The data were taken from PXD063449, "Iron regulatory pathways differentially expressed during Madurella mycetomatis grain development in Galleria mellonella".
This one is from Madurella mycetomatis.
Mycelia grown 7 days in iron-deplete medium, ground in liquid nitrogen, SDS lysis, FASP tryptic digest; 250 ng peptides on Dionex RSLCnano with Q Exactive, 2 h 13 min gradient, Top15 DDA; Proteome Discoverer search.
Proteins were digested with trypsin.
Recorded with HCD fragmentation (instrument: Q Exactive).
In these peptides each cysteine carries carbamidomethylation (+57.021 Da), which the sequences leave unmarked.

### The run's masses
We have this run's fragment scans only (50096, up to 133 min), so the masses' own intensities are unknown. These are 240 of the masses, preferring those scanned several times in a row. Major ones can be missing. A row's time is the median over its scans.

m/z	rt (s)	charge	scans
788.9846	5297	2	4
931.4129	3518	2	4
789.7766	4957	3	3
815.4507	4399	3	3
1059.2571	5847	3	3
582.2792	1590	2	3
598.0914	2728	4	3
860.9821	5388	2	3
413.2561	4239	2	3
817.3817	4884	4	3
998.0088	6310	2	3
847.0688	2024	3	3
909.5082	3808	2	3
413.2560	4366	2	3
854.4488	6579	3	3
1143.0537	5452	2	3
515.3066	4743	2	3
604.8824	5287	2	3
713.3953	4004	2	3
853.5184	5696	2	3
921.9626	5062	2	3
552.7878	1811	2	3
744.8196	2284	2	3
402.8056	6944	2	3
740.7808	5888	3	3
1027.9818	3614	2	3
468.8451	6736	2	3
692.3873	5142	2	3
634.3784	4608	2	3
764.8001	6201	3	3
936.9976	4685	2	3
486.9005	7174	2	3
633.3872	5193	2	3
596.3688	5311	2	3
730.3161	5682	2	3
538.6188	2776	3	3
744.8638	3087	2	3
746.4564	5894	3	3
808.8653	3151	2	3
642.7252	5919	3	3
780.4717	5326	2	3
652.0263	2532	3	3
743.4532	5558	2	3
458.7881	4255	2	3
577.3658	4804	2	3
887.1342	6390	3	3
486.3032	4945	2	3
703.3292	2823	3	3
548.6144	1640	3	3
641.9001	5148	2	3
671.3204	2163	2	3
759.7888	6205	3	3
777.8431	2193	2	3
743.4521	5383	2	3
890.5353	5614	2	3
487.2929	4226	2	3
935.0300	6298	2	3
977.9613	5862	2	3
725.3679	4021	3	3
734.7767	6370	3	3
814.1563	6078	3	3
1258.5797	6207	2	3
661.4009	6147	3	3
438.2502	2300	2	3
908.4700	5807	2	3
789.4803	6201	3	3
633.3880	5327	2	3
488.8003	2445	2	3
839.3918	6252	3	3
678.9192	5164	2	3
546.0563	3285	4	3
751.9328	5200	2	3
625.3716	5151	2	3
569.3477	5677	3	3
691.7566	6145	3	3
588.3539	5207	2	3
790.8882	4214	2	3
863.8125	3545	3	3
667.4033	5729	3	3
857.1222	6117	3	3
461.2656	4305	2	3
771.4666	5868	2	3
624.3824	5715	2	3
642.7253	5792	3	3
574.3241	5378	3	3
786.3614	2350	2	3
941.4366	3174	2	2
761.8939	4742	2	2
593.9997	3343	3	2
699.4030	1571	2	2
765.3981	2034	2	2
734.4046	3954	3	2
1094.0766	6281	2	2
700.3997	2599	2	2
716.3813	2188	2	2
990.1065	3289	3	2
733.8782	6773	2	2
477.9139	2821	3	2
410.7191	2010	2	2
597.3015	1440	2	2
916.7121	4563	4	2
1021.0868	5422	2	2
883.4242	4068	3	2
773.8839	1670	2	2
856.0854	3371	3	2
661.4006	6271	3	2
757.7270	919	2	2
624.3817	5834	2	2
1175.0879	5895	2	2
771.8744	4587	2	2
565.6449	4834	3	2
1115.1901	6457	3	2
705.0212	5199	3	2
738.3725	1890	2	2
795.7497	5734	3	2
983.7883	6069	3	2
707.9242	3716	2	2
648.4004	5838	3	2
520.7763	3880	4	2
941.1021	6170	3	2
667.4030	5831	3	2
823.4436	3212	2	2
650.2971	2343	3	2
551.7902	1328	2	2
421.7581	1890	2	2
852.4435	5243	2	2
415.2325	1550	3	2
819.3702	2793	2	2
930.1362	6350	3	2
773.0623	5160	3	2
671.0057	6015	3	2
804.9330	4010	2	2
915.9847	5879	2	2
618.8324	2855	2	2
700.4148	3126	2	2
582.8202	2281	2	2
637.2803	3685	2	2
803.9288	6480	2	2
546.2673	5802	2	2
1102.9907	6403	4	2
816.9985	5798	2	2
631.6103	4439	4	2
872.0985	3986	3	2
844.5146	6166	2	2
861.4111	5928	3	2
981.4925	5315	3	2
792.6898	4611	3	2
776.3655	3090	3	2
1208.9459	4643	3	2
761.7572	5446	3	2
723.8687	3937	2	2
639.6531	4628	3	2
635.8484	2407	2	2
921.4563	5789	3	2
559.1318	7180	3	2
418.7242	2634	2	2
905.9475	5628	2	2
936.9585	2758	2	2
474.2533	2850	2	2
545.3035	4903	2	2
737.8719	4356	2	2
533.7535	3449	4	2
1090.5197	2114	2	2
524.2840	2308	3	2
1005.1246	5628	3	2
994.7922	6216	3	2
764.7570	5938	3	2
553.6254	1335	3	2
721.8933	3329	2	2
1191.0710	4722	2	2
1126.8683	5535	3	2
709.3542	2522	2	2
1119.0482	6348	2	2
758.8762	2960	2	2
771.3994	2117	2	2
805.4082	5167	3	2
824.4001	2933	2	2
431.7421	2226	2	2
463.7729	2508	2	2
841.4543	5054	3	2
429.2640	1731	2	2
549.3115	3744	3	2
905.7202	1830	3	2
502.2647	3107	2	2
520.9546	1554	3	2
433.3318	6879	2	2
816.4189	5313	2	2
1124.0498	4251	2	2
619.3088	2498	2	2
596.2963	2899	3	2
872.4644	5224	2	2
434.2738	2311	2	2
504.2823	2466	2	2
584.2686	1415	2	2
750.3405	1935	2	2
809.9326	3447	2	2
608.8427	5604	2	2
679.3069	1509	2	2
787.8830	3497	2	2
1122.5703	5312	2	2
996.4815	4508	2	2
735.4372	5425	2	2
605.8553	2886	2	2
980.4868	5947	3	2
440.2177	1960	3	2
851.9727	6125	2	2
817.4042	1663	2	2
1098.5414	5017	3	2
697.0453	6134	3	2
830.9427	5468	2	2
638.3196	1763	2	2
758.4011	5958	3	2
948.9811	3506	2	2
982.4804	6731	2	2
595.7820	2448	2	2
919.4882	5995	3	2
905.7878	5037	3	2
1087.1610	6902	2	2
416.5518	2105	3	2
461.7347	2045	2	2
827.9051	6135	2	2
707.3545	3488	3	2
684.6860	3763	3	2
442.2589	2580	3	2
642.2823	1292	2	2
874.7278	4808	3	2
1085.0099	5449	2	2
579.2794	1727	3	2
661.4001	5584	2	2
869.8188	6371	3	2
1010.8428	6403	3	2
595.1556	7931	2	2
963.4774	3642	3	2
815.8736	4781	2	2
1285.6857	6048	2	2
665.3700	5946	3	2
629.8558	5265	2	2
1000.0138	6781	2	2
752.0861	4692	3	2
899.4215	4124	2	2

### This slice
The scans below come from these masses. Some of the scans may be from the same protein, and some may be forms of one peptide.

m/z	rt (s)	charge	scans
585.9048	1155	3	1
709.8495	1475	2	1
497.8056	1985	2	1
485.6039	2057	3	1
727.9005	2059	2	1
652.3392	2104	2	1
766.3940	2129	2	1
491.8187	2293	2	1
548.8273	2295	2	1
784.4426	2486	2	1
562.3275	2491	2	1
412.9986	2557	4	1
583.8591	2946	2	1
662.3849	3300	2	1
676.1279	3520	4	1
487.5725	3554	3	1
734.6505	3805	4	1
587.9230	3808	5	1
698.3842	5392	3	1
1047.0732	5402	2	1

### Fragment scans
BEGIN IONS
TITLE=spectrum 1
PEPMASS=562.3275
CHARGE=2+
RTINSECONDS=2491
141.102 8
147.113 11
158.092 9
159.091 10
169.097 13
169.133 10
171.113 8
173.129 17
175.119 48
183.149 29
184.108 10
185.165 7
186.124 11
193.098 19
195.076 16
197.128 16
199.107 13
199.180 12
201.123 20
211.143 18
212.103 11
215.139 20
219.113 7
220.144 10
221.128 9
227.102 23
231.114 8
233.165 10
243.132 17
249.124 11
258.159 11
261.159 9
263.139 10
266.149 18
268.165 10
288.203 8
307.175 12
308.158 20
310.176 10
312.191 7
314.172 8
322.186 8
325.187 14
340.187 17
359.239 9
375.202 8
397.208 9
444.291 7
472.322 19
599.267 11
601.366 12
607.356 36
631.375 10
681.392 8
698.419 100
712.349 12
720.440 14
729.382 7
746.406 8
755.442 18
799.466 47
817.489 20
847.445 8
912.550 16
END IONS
Peptide call: NPLTPEIIAR
Confidence: 99%
Runners-up: none in contention
Peak identities:
ion	m/z
y1-17	158.092
y1	175.119
a2	184.108
b2-17	195.076
b2	212.103
b3-18	307.175
b3-17	308.158
PLT internal	312.191
b3	325.187
PEI internal	340.187
y3	359.239
y4	472.322
y5	601.366
y6-17	681.392
y6	698.419
y7	799.466
y8	912.550

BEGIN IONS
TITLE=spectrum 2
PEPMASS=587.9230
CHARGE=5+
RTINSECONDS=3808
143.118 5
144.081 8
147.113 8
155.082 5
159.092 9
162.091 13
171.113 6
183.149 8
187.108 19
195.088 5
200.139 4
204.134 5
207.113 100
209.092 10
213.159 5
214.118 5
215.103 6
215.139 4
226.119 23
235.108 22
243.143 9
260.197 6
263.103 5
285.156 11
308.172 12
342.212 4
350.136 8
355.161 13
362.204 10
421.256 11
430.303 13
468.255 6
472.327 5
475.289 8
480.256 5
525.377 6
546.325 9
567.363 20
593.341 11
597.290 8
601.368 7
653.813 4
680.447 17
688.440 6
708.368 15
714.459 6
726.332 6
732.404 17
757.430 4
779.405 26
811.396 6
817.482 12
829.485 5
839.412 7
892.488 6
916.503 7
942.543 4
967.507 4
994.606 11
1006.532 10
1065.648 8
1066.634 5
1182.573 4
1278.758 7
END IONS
Peptide call: SFDVNKPGAEIEELKGGVAGGSILHGLLK
Confidence: 90%
Runners-up: none in contention
Peak identities:
ion	m/z
y1	147.113
a2	207.113
GGV internal	214.118
PGA internal	226.119
b2	235.108
KGG internal	243.143
y2	260.197
GGVA internal	285.156
LHG internal	308.172
VNK internal	342.212
b3	350.136
PGAE internal	355.161
ILHG internal	421.256
y4	430.303
y5	567.363
y18^3	593.341
PGAEIE internal	597.290
y6	680.447
y10	994.606
y11	1065.648
y14	1278.758
Likely co-fragmented peptide: KIVIAYEPIWAIGTGK, charge 3, m/z 587.01; its peaks: y2 204.134, y4 362.204, y5 475.289, b5 525.377, y6 546.325, b6 688.440, y7 732.404, b7 817.482, y9 942.543

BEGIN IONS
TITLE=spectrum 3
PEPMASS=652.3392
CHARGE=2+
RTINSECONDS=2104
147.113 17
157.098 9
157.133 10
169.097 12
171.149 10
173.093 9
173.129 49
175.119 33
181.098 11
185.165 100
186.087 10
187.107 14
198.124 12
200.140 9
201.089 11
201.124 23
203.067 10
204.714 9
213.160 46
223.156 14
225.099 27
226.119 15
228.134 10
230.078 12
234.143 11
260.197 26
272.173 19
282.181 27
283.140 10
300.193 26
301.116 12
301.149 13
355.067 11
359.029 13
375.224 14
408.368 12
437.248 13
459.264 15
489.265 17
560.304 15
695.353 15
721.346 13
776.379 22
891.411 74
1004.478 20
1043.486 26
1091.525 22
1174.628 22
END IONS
Peptide call: IVSLN(deam)SEANDLK
Confidence: 99%
Runners-up: none in contention
Peak identities:
ion	m/z
y1	147.113
VS-18 internal	169.097
EA-28 internal	173.093
SL-28 internal	173.129
a2	185.165
AN internal	186.087
VS internal	187.107
EA internal	201.089
SL internal	201.124
N(deam)S internal	203.067
b2	213.160
ND internal	230.078
y2	260.197
b3-18	282.181
b3	300.193
AND internal	301.116
y3	375.224
y4	489.265
y5	560.304
y7	776.379
y8	891.411
y9	1004.478
y10	1091.525

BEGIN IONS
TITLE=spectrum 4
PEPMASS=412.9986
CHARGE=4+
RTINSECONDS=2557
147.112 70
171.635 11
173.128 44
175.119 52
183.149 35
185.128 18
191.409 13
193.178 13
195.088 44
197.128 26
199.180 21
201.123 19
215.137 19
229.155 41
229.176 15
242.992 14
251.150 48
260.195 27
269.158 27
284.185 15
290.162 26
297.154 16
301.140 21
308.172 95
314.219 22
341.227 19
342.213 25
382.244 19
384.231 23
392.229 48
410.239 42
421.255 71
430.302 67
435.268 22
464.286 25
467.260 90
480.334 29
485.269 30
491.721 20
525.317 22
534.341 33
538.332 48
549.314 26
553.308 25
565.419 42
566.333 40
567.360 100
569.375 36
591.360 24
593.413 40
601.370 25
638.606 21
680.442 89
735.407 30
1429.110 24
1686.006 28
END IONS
Compared with scan 2, the neutral mass is about 1286.61 Da lighter. Shared peaks include scan 2's y1, y2, y4, y5 and y6.
Peptide call: ELKGGVAGGSILHGLLK
Confidence: 90%
Runners-up: none in contention
Peak identities:
ion	m/z
y1	147.112
a2	215.137
y2	260.195
y5^2	284.185
LHG internal	308.172
KGGV internal	342.213
b4-18	410.239
ILHG internal	421.255
y4	430.302
b5-18	467.260
b5	485.269
b6-18	566.333
y5	567.360
y6	680.442

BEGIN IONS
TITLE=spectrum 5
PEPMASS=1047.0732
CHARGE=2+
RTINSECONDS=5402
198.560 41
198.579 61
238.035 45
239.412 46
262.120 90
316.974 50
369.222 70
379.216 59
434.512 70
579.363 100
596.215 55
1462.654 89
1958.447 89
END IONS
Peptide call: FNIDAINDAIVNTIPIPPR
Confidence: 60%
Runners-up: none in contention
Peak identities:
ion	m/z
b2	262.120
y3	369.222
y5	579.363

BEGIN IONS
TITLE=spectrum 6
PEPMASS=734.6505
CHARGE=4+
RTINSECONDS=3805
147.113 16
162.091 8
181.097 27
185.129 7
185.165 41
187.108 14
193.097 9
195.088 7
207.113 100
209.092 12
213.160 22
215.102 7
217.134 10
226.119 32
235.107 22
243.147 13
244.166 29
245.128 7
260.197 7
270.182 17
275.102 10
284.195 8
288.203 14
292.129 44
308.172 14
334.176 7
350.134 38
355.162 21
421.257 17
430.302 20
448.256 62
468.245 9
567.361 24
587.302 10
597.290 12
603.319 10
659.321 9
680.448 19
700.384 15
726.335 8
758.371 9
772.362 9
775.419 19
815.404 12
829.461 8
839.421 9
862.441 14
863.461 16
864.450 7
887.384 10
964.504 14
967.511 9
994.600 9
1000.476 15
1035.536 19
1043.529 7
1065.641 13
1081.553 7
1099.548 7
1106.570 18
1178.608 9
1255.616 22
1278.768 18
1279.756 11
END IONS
The same neutral mass as scan 2, in a different charge state and at about the same time. Shared peaks include that scan's b3, y1, y2, y4, y5, y6, y10 and y11.
Peptide call: SFDVNKPGAEIEELKGGVAGGSILHGLLK
Confidence: 90%
Runners-up: none in contention
Peak identities:
ion	m/z
y1	147.113
a2	207.113
PGA internal	226.119
b2	235.107
KGG internal	243.147
y2	260.197
GLL internal	284.195
LHG internal	308.172
b3	350.134
PGAE internal	355.162
ILHG internal	421.257
y4	430.302
PGAEI internal	468.245
y5	567.361
PGAEIE internal	597.290
y6	680.448
y10	994.600
y11	1065.641
Likely co-fragmented peptide: GIPTVIDSYAEFR, charge 2, m/z 734.38; its peaks: y6 772.362, y7 887.384, y8 1000.476, y9 1099.548

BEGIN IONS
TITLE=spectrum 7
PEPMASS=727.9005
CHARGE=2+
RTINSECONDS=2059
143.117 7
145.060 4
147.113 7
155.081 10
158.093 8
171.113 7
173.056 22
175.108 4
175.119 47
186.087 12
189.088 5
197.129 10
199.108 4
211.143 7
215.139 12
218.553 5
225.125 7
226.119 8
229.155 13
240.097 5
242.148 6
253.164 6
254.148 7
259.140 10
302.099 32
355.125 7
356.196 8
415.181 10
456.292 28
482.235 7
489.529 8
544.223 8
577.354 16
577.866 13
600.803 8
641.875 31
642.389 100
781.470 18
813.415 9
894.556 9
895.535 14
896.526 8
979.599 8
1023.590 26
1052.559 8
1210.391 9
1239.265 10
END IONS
Peptide call: GDEIEIRPGIVTR
Confidence: 99%
Runners-up: none in contention
Peak identities:
ion	m/z
GI-28 internal	143.117
a2	145.060
PG internal	155.081
y1-17	158.093
GI internal	171.113
b2	173.056
y1	175.119
y2-17	259.140
b3	302.099
b4	415.181
y8^2	456.292
b5	544.223
y10^2	577.354
y11^2	641.875
y6	642.389
y7-17	781.470
b7	813.415
y8-17	894.556
y9-17	1023.590

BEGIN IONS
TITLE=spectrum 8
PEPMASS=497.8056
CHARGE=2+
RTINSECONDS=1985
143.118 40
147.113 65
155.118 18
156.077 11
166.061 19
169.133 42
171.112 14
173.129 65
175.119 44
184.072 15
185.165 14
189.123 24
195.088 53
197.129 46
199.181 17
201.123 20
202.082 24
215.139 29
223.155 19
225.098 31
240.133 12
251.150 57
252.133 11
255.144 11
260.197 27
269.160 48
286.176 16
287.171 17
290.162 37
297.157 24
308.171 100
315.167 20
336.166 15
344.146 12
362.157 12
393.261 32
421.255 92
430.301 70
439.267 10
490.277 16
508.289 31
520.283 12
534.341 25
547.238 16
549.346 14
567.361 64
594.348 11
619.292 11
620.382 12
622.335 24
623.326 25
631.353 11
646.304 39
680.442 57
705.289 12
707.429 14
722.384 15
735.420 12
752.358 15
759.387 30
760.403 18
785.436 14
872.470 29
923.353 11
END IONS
Compared with scan 4, this peptide measures about 654.37 Da lighter. Recurring here: that scan's y1, y2, y4, y5 and y6.
Peptide call: GGSILHGLLK
Confidence: 99%
Runners-up: none in contention
Peak identities:
ion	m/z
y1	147.113
b3-18	184.072
b3	202.082
y2	260.197
a4	287.171
b4-18	297.157
LHG internal	308.171
b4	315.167
ILHG internal	421.255
y4	430.301
y5	567.361
b7	622.335
y6	680.442
b8	735.420

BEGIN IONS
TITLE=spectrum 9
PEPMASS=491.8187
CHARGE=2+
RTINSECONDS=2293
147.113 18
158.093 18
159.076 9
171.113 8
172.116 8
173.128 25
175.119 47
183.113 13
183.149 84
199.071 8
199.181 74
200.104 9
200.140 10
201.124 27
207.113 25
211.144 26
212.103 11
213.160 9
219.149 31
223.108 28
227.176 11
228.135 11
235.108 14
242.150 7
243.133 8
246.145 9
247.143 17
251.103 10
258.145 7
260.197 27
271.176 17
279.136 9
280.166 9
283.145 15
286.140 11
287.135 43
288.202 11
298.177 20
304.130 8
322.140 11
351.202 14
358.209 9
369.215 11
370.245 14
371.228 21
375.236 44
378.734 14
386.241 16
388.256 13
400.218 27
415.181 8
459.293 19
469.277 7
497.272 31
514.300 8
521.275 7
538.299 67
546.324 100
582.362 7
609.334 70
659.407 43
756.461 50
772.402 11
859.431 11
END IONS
Peptide call: IIPISAQLK
Confidence: 99%
Runners-up: none in contention
Peak identities:
ion	m/z
y1	147.113
a2	199.181
b2	227.176
y2	260.197
PIS-18 internal	280.166
SAQ internal	287.135
PIS internal	298.177
PISA internal	369.215
y3-18	370.245
y3-17	371.228
y7^2	378.734
y3	388.256
ISAQ internal	400.218
y4	459.293
PISAQ internal	497.272
y5	546.324
y6	659.407
y7	756.461

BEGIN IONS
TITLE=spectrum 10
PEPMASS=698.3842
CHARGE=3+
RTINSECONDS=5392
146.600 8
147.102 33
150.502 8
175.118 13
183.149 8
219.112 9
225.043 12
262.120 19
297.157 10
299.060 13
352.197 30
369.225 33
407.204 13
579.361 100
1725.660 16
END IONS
Peptide call: FNIDAINDAIVNTIPIPPR
Confidence: 60%
Runners-up: none in contention
Peak identities:
ion	m/z
y1	175.118
b2	262.120
y3-17	352.197
y3	369.225
y5	579.361

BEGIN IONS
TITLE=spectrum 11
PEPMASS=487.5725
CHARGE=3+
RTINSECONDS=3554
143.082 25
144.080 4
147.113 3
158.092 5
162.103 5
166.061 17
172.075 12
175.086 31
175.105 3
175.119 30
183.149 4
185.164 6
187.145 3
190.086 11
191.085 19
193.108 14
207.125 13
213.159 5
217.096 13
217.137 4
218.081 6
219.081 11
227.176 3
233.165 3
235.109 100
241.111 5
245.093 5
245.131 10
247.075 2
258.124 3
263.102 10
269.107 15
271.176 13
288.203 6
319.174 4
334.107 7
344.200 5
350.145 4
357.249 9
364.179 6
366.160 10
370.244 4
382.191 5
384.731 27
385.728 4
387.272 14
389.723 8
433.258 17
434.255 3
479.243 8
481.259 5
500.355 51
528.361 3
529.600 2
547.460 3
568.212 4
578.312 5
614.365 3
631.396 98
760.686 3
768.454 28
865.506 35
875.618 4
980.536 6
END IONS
Peptide call: DFSMDPHMIVIR
Confidence: 99%
Runners-up: none in contention
Peak identities:
ion	m/z
y1-17	158.092
y1	175.119
IV-28 internal	185.164
SM-28 internal	191.085
IV internal	213.159
MI-28 internal	217.137
SM internal	219.081
a2	235.109
HM-28 internal	241.111
b2-18	245.093
MI internal	245.131
MD internal	247.075
b2	263.102
HM internal	269.107
y2-17	271.176
y2	288.203
SMD internal	334.107
MIV internal	344.200
DPH internal	350.145
PHM internal	366.160
y3-17	370.244
HMI internal	382.191
y6^2	384.731
y3	387.272
y7^2	433.258
PHMI internal	479.243
HMIV internal	481.259
y4	500.355
PHMIV internal	578.312
y5-17	614.365
y5	631.396
y6	768.454
y7	865.506
y8	980.536

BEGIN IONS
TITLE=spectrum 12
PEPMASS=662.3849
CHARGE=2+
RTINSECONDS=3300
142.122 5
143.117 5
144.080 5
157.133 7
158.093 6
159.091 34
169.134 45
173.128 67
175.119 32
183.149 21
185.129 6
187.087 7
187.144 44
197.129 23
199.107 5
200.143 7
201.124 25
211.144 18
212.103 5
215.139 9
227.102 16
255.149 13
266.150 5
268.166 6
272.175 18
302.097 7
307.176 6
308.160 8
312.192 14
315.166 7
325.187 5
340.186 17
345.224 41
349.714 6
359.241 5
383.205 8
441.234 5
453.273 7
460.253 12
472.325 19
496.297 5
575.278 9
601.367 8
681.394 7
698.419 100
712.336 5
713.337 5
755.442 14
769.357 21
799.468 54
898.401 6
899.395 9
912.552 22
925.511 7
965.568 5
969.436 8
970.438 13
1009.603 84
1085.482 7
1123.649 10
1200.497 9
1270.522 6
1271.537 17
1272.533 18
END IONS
Relative to scan 1, this peptide measures about 200.11 Da heavier. Recurring here: that scan's y1, y3, y4, y5, y6, y7 and y8.
Peptide call: SLNPLTPEIIAR
Confidence: 99%
Runners-up: none in contention
Peak identities:
ion	m/z
IA-28 internal	157.133
y1-17	158.093
a2	173.128
y1	175.119
PL-28 internal	183.149
IA internal	185.129
LT-28 internal	187.144
LT-18 internal	197.129
TP internal	199.107
b2	201.124
PL internal	211.144
NP internal	212.103
LT internal	215.139
PE internal	227.102
PLT internal	312.192
b3	315.166
LNP internal	325.187
PEI internal	340.186
y6^2	349.714
y3	359.241
LTPE internal	441.234
PEII internal	453.273
y4	472.325
y9-18^2	496.297
y5	601.367
y6-17	681.394
y6	698.419
y7	799.468
y8	912.552
y9	1009.603
y10	1123.649

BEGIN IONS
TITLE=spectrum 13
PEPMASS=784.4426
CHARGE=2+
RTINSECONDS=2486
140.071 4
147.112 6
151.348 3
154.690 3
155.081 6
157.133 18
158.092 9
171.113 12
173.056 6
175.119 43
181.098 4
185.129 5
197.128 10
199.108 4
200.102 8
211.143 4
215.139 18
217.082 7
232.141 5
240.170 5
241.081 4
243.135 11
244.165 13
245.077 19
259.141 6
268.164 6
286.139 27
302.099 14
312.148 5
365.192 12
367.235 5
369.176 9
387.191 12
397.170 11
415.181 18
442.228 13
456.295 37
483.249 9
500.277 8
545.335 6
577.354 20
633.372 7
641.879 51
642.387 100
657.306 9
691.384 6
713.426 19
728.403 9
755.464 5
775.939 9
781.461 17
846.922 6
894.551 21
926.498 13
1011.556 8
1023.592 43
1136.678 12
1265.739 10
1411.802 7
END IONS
Compared with scan 7, the neutral mass is about 113.08 Da heavier. Recurring here: that scan's y1, y6, y8^2, y10^2 and y11^2. Moved by the same mass: that scan's b2 to 286.139 (b3 here), b3 to 415.181 (b4 here), b5 to 657.306 (b6 here), b7 to 926.498 (b8 here).
Peptide call: LGDEIEIRPGIVTR
Confidence: 99%
Runners-up: none in contention
Peak identities:
ion	m/z
PG internal	155.081
y1-17	158.092
b2	171.113
GD internal	173.056
y1	175.119
EI-28 internal	215.139
DE-28 internal	217.082
EI internal	243.135
DE internal	245.077
y2-17	259.141
PGI internal	268.164
b3	286.139
GDE internal	302.099
PGIV internal	367.235
b4-18	397.170
b4	415.181
y8^2	456.295
y5	545.335
y10^2	577.354
y11-17^2	633.372
y11^2	641.879
y6	642.387
b6	657.306
precursor-17^2	775.939
y7-17	781.461
y8-17	894.551
b8	926.498
y9-17	1023.592
y10-17	1136.678
y11-17	1265.739

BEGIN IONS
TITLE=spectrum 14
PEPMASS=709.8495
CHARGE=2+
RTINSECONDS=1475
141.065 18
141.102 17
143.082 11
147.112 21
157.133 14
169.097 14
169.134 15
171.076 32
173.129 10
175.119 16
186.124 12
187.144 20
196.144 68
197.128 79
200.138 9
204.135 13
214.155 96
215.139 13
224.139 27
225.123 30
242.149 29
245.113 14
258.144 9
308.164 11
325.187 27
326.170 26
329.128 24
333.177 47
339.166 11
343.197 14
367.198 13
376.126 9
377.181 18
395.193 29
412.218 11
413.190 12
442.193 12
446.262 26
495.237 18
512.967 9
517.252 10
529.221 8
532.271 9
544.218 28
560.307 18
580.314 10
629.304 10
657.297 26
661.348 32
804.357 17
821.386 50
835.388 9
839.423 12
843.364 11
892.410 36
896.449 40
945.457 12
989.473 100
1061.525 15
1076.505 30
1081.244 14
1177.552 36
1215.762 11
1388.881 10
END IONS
Peptide call: QLTSPACTNIGEK
Confidence: 99%
Runners-up: none in contention
Peak identities:
ion	m/z
PA-28 internal	141.102
y1	147.112
PA internal	169.097
LT-28 internal	187.144
LT-18 internal	197.128
a2	214.155
LT internal	215.139
b2-18	224.139
b2-17	225.123
b2	242.149
y2-18	258.144
b3-18	325.187
b3-17	326.170
PAC internal	329.128
y3	333.177
b3	343.197
CTN internal	376.126
b4-18	412.218
y4	446.262
y9^2	495.237
PACTN internal	544.218
y5	560.307
b6-18	580.314
PACTNI internal	657.297
y6	661.348
y7-17	804.357
y7	821.386
y8	892.410
y9	989.473
y10	1076.505
y11	1177.552

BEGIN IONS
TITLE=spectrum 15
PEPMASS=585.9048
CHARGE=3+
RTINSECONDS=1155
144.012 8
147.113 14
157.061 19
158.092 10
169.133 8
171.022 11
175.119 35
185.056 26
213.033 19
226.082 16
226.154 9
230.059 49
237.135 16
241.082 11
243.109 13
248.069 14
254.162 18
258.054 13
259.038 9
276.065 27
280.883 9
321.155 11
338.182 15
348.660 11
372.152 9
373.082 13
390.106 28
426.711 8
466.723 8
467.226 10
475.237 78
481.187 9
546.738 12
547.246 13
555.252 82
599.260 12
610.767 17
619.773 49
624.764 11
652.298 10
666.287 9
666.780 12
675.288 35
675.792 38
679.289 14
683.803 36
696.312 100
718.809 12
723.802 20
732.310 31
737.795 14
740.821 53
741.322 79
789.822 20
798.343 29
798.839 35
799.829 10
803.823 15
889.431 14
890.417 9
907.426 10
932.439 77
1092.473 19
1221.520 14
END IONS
Peptide call: CDNQECPRPTCYR
Confidence: 99%
Runners-up: none in contention
Peak identities:
ion	m/z
y1-17	158.092
y1	175.119
NQ internal	243.109
a2	248.069
PR internal	254.162
b2-18	258.054
b2	276.065
y2-17	321.155
y2	338.182
y5^2	348.660
NQE internal	372.152
b3-17	373.082
b3	390.106
y6^2	426.711
y7-17^2	466.723
y7-17^2 13C	467.226
y7^2	475.237
y3-17	481.187
y8-17^2	546.738
y8^2	555.252
y4	599.260
y9-18^2	610.767
y9^2	619.773
y10-17^2	675.288
y10-17^2 13C	675.792
y5-17	679.289
y10^2	683.803
y5	696.312
y11-17^2	732.310
y11^2	740.821
y11^2 13C	741.322
y12-17^2	789.822
y12^2	798.343
y12^2 13C	798.839
y7-17	932.439
y8-17	1092.473
y9-17	1221.520

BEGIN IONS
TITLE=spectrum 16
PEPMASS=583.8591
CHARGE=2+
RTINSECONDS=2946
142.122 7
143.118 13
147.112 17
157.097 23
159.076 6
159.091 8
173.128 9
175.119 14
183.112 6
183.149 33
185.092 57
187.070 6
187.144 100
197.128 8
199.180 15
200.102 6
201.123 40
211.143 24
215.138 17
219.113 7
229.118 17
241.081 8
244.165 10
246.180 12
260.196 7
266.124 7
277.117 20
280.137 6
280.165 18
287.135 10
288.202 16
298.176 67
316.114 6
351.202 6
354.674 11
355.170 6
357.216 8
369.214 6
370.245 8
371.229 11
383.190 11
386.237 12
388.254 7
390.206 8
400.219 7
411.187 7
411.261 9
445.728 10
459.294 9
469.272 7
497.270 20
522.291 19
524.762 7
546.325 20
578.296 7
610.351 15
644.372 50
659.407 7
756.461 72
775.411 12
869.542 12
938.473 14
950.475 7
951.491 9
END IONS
Against scan 9, this peptide measures about 184.08 Da heavier. The peaks in common include that scan's y1, y2, y3, y4, y5, y6 and y7. Shifted by that mass: that scan's b2 to 411.261 (b4 here).
Peptide call: SPIIPISAQLK
Confidence: 99%
Runners-up: none in contention
Peak identities:
ion	m/z
y1	147.112
a2	157.097
b2	185.092
y2	260.196
b3-18	280.165
SAQ internal	287.135
b3	298.176
PISA internal	369.214
y3-18	370.245
y3-17	371.229
y3	388.254
ISAQ internal	400.219
b4	411.261
y4	459.294
PISAQ internal	497.270
y5	546.325
PISAQL internal	610.351
y6	659.407
y7	756.461
y8	869.542

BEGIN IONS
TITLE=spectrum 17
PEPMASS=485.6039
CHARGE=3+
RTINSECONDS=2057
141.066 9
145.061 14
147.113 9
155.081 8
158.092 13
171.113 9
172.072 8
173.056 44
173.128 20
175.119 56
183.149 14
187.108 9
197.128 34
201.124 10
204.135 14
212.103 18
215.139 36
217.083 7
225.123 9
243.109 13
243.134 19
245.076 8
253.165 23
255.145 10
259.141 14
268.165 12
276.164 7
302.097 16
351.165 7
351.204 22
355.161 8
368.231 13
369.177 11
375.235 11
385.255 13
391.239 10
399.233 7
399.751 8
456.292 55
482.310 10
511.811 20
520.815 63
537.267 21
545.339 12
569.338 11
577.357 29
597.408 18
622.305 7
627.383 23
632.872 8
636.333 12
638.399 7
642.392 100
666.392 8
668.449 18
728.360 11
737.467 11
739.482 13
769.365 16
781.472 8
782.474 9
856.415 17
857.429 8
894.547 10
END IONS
Same neutral mass as scan 7, at another charge and at about the same time. Shared peaks include that scan's b2, b3, y1, y6, y8^2 and y10^2.
Peptide call: GDEIEIRPGIVTR
Confidence: 99%
Runners-up: none in contention
Peak identities:
ion	m/z
a2	145.061
PG internal	155.081
y1-17	158.092
GI internal	171.113
b2	173.056
VT-28 internal	173.128
y1	175.119
VT internal	201.124
EI-28 internal	215.139
DE-28 internal	217.083
EI-18 internal	225.123
EI internal	243.134
DE internal	245.076
y2-17	259.141
PGI internal	268.165
y2	276.164
b3	302.097
y3	375.235
y7-17^2	391.239
EIR internal	399.233
y7^2	399.751
y8^2	456.292
y9-18^2	511.811
y9^2	520.815
y5	545.339
y10^2	577.357
y11-18^2	632.872
y6	642.392
y7-17	781.472
y8-17	894.547

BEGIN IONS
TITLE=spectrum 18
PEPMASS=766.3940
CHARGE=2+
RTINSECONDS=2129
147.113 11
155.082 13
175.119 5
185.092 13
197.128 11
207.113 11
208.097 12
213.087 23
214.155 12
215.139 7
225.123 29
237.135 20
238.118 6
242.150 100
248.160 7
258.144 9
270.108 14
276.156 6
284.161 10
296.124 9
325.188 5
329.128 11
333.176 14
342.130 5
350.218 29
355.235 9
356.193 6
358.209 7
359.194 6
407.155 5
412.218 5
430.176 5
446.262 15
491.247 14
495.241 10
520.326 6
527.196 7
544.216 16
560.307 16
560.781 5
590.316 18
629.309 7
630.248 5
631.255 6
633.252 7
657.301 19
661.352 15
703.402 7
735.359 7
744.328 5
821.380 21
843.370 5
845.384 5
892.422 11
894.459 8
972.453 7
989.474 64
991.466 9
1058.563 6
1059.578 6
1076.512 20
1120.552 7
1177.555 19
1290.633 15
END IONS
Relative to scan 14, this peptide measures about 113.09 Da heavier. Recurring here: that scan's y5, y6, y7, y8, y9, y9^2, y10 and y11. Moved by the same mass: that scan's b2 to 355.235 (b3 here).
Peptide call: LQLTSPACTNIGEK
Confidence: 99%
Runners-up: none in contention
Peak identities:
ion	m/z
y1	147.113
SP internal	185.092
LT-18 internal	197.128
a2	214.155
LT internal	215.139
b2-17	225.123
b2	242.150
y2-18	258.144
y2	276.156
PAC internal	329.128
y3	333.176
b3	355.235
PACT internal	430.176
y4	446.262
y9^2	495.241
PACTN internal	544.216
y5	560.307
PACTNI internal	657.301
y6	661.352
y7	821.380
y8	892.422
y9-17	972.453
y9	989.474
y10	1076.512
y11	1177.555
y12	1290.633

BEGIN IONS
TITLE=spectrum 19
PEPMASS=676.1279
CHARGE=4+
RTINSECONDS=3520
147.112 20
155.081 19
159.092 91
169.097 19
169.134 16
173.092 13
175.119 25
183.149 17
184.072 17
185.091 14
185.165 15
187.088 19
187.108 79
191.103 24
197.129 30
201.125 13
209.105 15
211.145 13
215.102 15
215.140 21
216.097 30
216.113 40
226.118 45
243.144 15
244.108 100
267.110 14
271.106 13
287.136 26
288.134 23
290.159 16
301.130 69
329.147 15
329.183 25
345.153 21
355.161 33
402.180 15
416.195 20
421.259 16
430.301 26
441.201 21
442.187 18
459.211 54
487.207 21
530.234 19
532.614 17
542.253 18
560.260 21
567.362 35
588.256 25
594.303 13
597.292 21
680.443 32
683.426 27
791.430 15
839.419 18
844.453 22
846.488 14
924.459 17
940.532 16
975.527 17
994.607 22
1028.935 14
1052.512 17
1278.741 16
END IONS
Compared with scan 6, the neutral mass is about 234.09 Da lighter. The peaks in common include scan 6's y1, y4, y5, y6 and y10.
Peptide call: DVNKPGAEIEELKGGVAGGSILHGLLK
Confidence: 90%
Runners-up: none in contention
Peak identities:
ion	m/z
y1	147.112
a2	187.108
b2	215.102
b3	329.147
y4	430.301
y5	567.362
y6	680.443
y10	994.607
y14	1278.741

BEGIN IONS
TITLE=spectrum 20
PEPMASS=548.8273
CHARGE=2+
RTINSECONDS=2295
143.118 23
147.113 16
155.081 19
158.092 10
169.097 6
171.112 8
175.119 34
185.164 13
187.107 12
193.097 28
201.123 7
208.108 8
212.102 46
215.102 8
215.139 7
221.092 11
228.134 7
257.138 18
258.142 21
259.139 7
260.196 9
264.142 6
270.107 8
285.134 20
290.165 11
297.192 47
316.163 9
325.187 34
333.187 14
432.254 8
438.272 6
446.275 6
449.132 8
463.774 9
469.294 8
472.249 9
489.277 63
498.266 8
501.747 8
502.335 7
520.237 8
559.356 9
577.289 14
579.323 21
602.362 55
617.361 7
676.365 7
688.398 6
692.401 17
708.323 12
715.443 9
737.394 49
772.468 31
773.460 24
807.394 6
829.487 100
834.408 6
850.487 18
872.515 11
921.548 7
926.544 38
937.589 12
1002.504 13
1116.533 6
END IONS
Peptide call: AVPGGLIGVGTR
Confidence: 99%
Runners-up: none in contention
Peak identities:
ion	m/z
a2	143.118
PG internal	155.081
y1-17	158.092
b2	171.112
y1	175.119
PGG internal	212.102
GGL internal	228.134
VGT internal	258.142
y2-17	259.139
a4	297.192
y3-17	316.163
b4	325.187
y3	333.187
y4	432.254
PGGLI internal	438.272
y10^2	463.774
y5-17	472.249
y5	489.277
y6	602.362
y7	715.443
y8	772.468
y9	829.487
y10	926.544

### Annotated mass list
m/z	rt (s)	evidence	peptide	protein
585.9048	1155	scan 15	CDNQECPRPTCYR	Eukaryotic translation initiation factor 2 subunit gamma (A0A175W2L5)
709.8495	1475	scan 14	QLTSPACTNIGEK	Eukaryotic translation initiation factor 2 subunit gamma (A0A175W2L5)
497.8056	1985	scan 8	GGSILHGLLK	Eukaryotic translation initiation factor 2 subunit gamma (A0A175W2L5)
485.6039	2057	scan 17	GDEIEIRPGIVTR	Eukaryotic translation initiation factor 2 subunit gamma (A0A175W2L5)
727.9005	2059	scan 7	GDEIEIRPGIVTR	Eukaryotic translation initiation factor 2 subunit gamma (A0A175W2L5)
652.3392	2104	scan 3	IVSLN(deam)SEANDLK	Eukaryotic translation initiation factor 2 subunit gamma (A0A175W2L5)
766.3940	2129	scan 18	LQLTSPACTNIGEK	Eukaryotic translation initiation factor 2 subunit gamma (A0A175W2L5)
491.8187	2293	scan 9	IIPISAQLK	Eukaryotic translation initiation factor 2 subunit gamma (A0A175W2L5)
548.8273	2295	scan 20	AVPGGLIGVGTR	Eukaryotic translation initiation factor 2 subunit gamma (A0A175W2L5)
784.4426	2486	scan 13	LGDEIEIRPGIVTR	Eukaryotic translation initiation factor 2 subunit gamma (A0A175W2L5)
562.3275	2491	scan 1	NPLTPEIIAR	Eukaryotic translation initiation factor 2 subunit gamma (A0A175W2L5)
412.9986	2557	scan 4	ELKGGVAGGSILHGLLK	Eukaryotic translation initiation factor 2 subunit gamma (A0A175W2L5)
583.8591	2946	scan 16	SPIIPISAQLK	Eukaryotic translation initiation factor 2 subunit gamma (A0A175W2L5)
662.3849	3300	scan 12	SLNPLTPEIIAR	Eukaryotic translation initiation factor 2 subunit gamma (A0A175W2L5)
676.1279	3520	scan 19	DVNKPGAEIEELKGGVAGGSILHGLLK	Eukaryotic translation initiation factor 2 subunit gamma (A0A175W2L5)
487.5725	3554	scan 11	DFSMDPHMIVIR	Eukaryotic translation initiation factor 2 subunit gamma (A0A175W2L5)
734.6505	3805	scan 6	SFDVNKPGAEIEELKGGVAGGSILHGLLK	Eukaryotic translation initiation factor 2 subunit gamma (A0A175W2L5)
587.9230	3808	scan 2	SFDVNKPGAEIEELKGGVAGGSILHGLLK	Eukaryotic translation initiation factor 2 subunit gamma (A0A175W2L5)
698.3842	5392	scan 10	FNIDAINDAIVNTIPIPPR (uncertain)	Eukaryotic translation initiation factor 2 subunit gamma (A0A175W2L5), if the peptide is right
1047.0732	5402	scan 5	FNIDAINDAIVNTIPIPPR (uncertain)	Eukaryotic translation initiation factor 2 subunit gamma (A0A175W2L5), if the peptide is right

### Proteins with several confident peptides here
- Scans 1, 2, 3, 4, 6, 7, 8, 9, 11, 12, 13, 14, 15, 16, 17, 18, 19 and 20: 16 peptides of Eukaryotic translation initiation factor 2 subunit gamma (MMYC01_205048, A0A175W2L5). These scans cover residues 71-82, 135-147, 263-273, 293-347, 362-373, 375-386 and 470-483 of its 513 residues. Scans 5 and 10 may belong here too.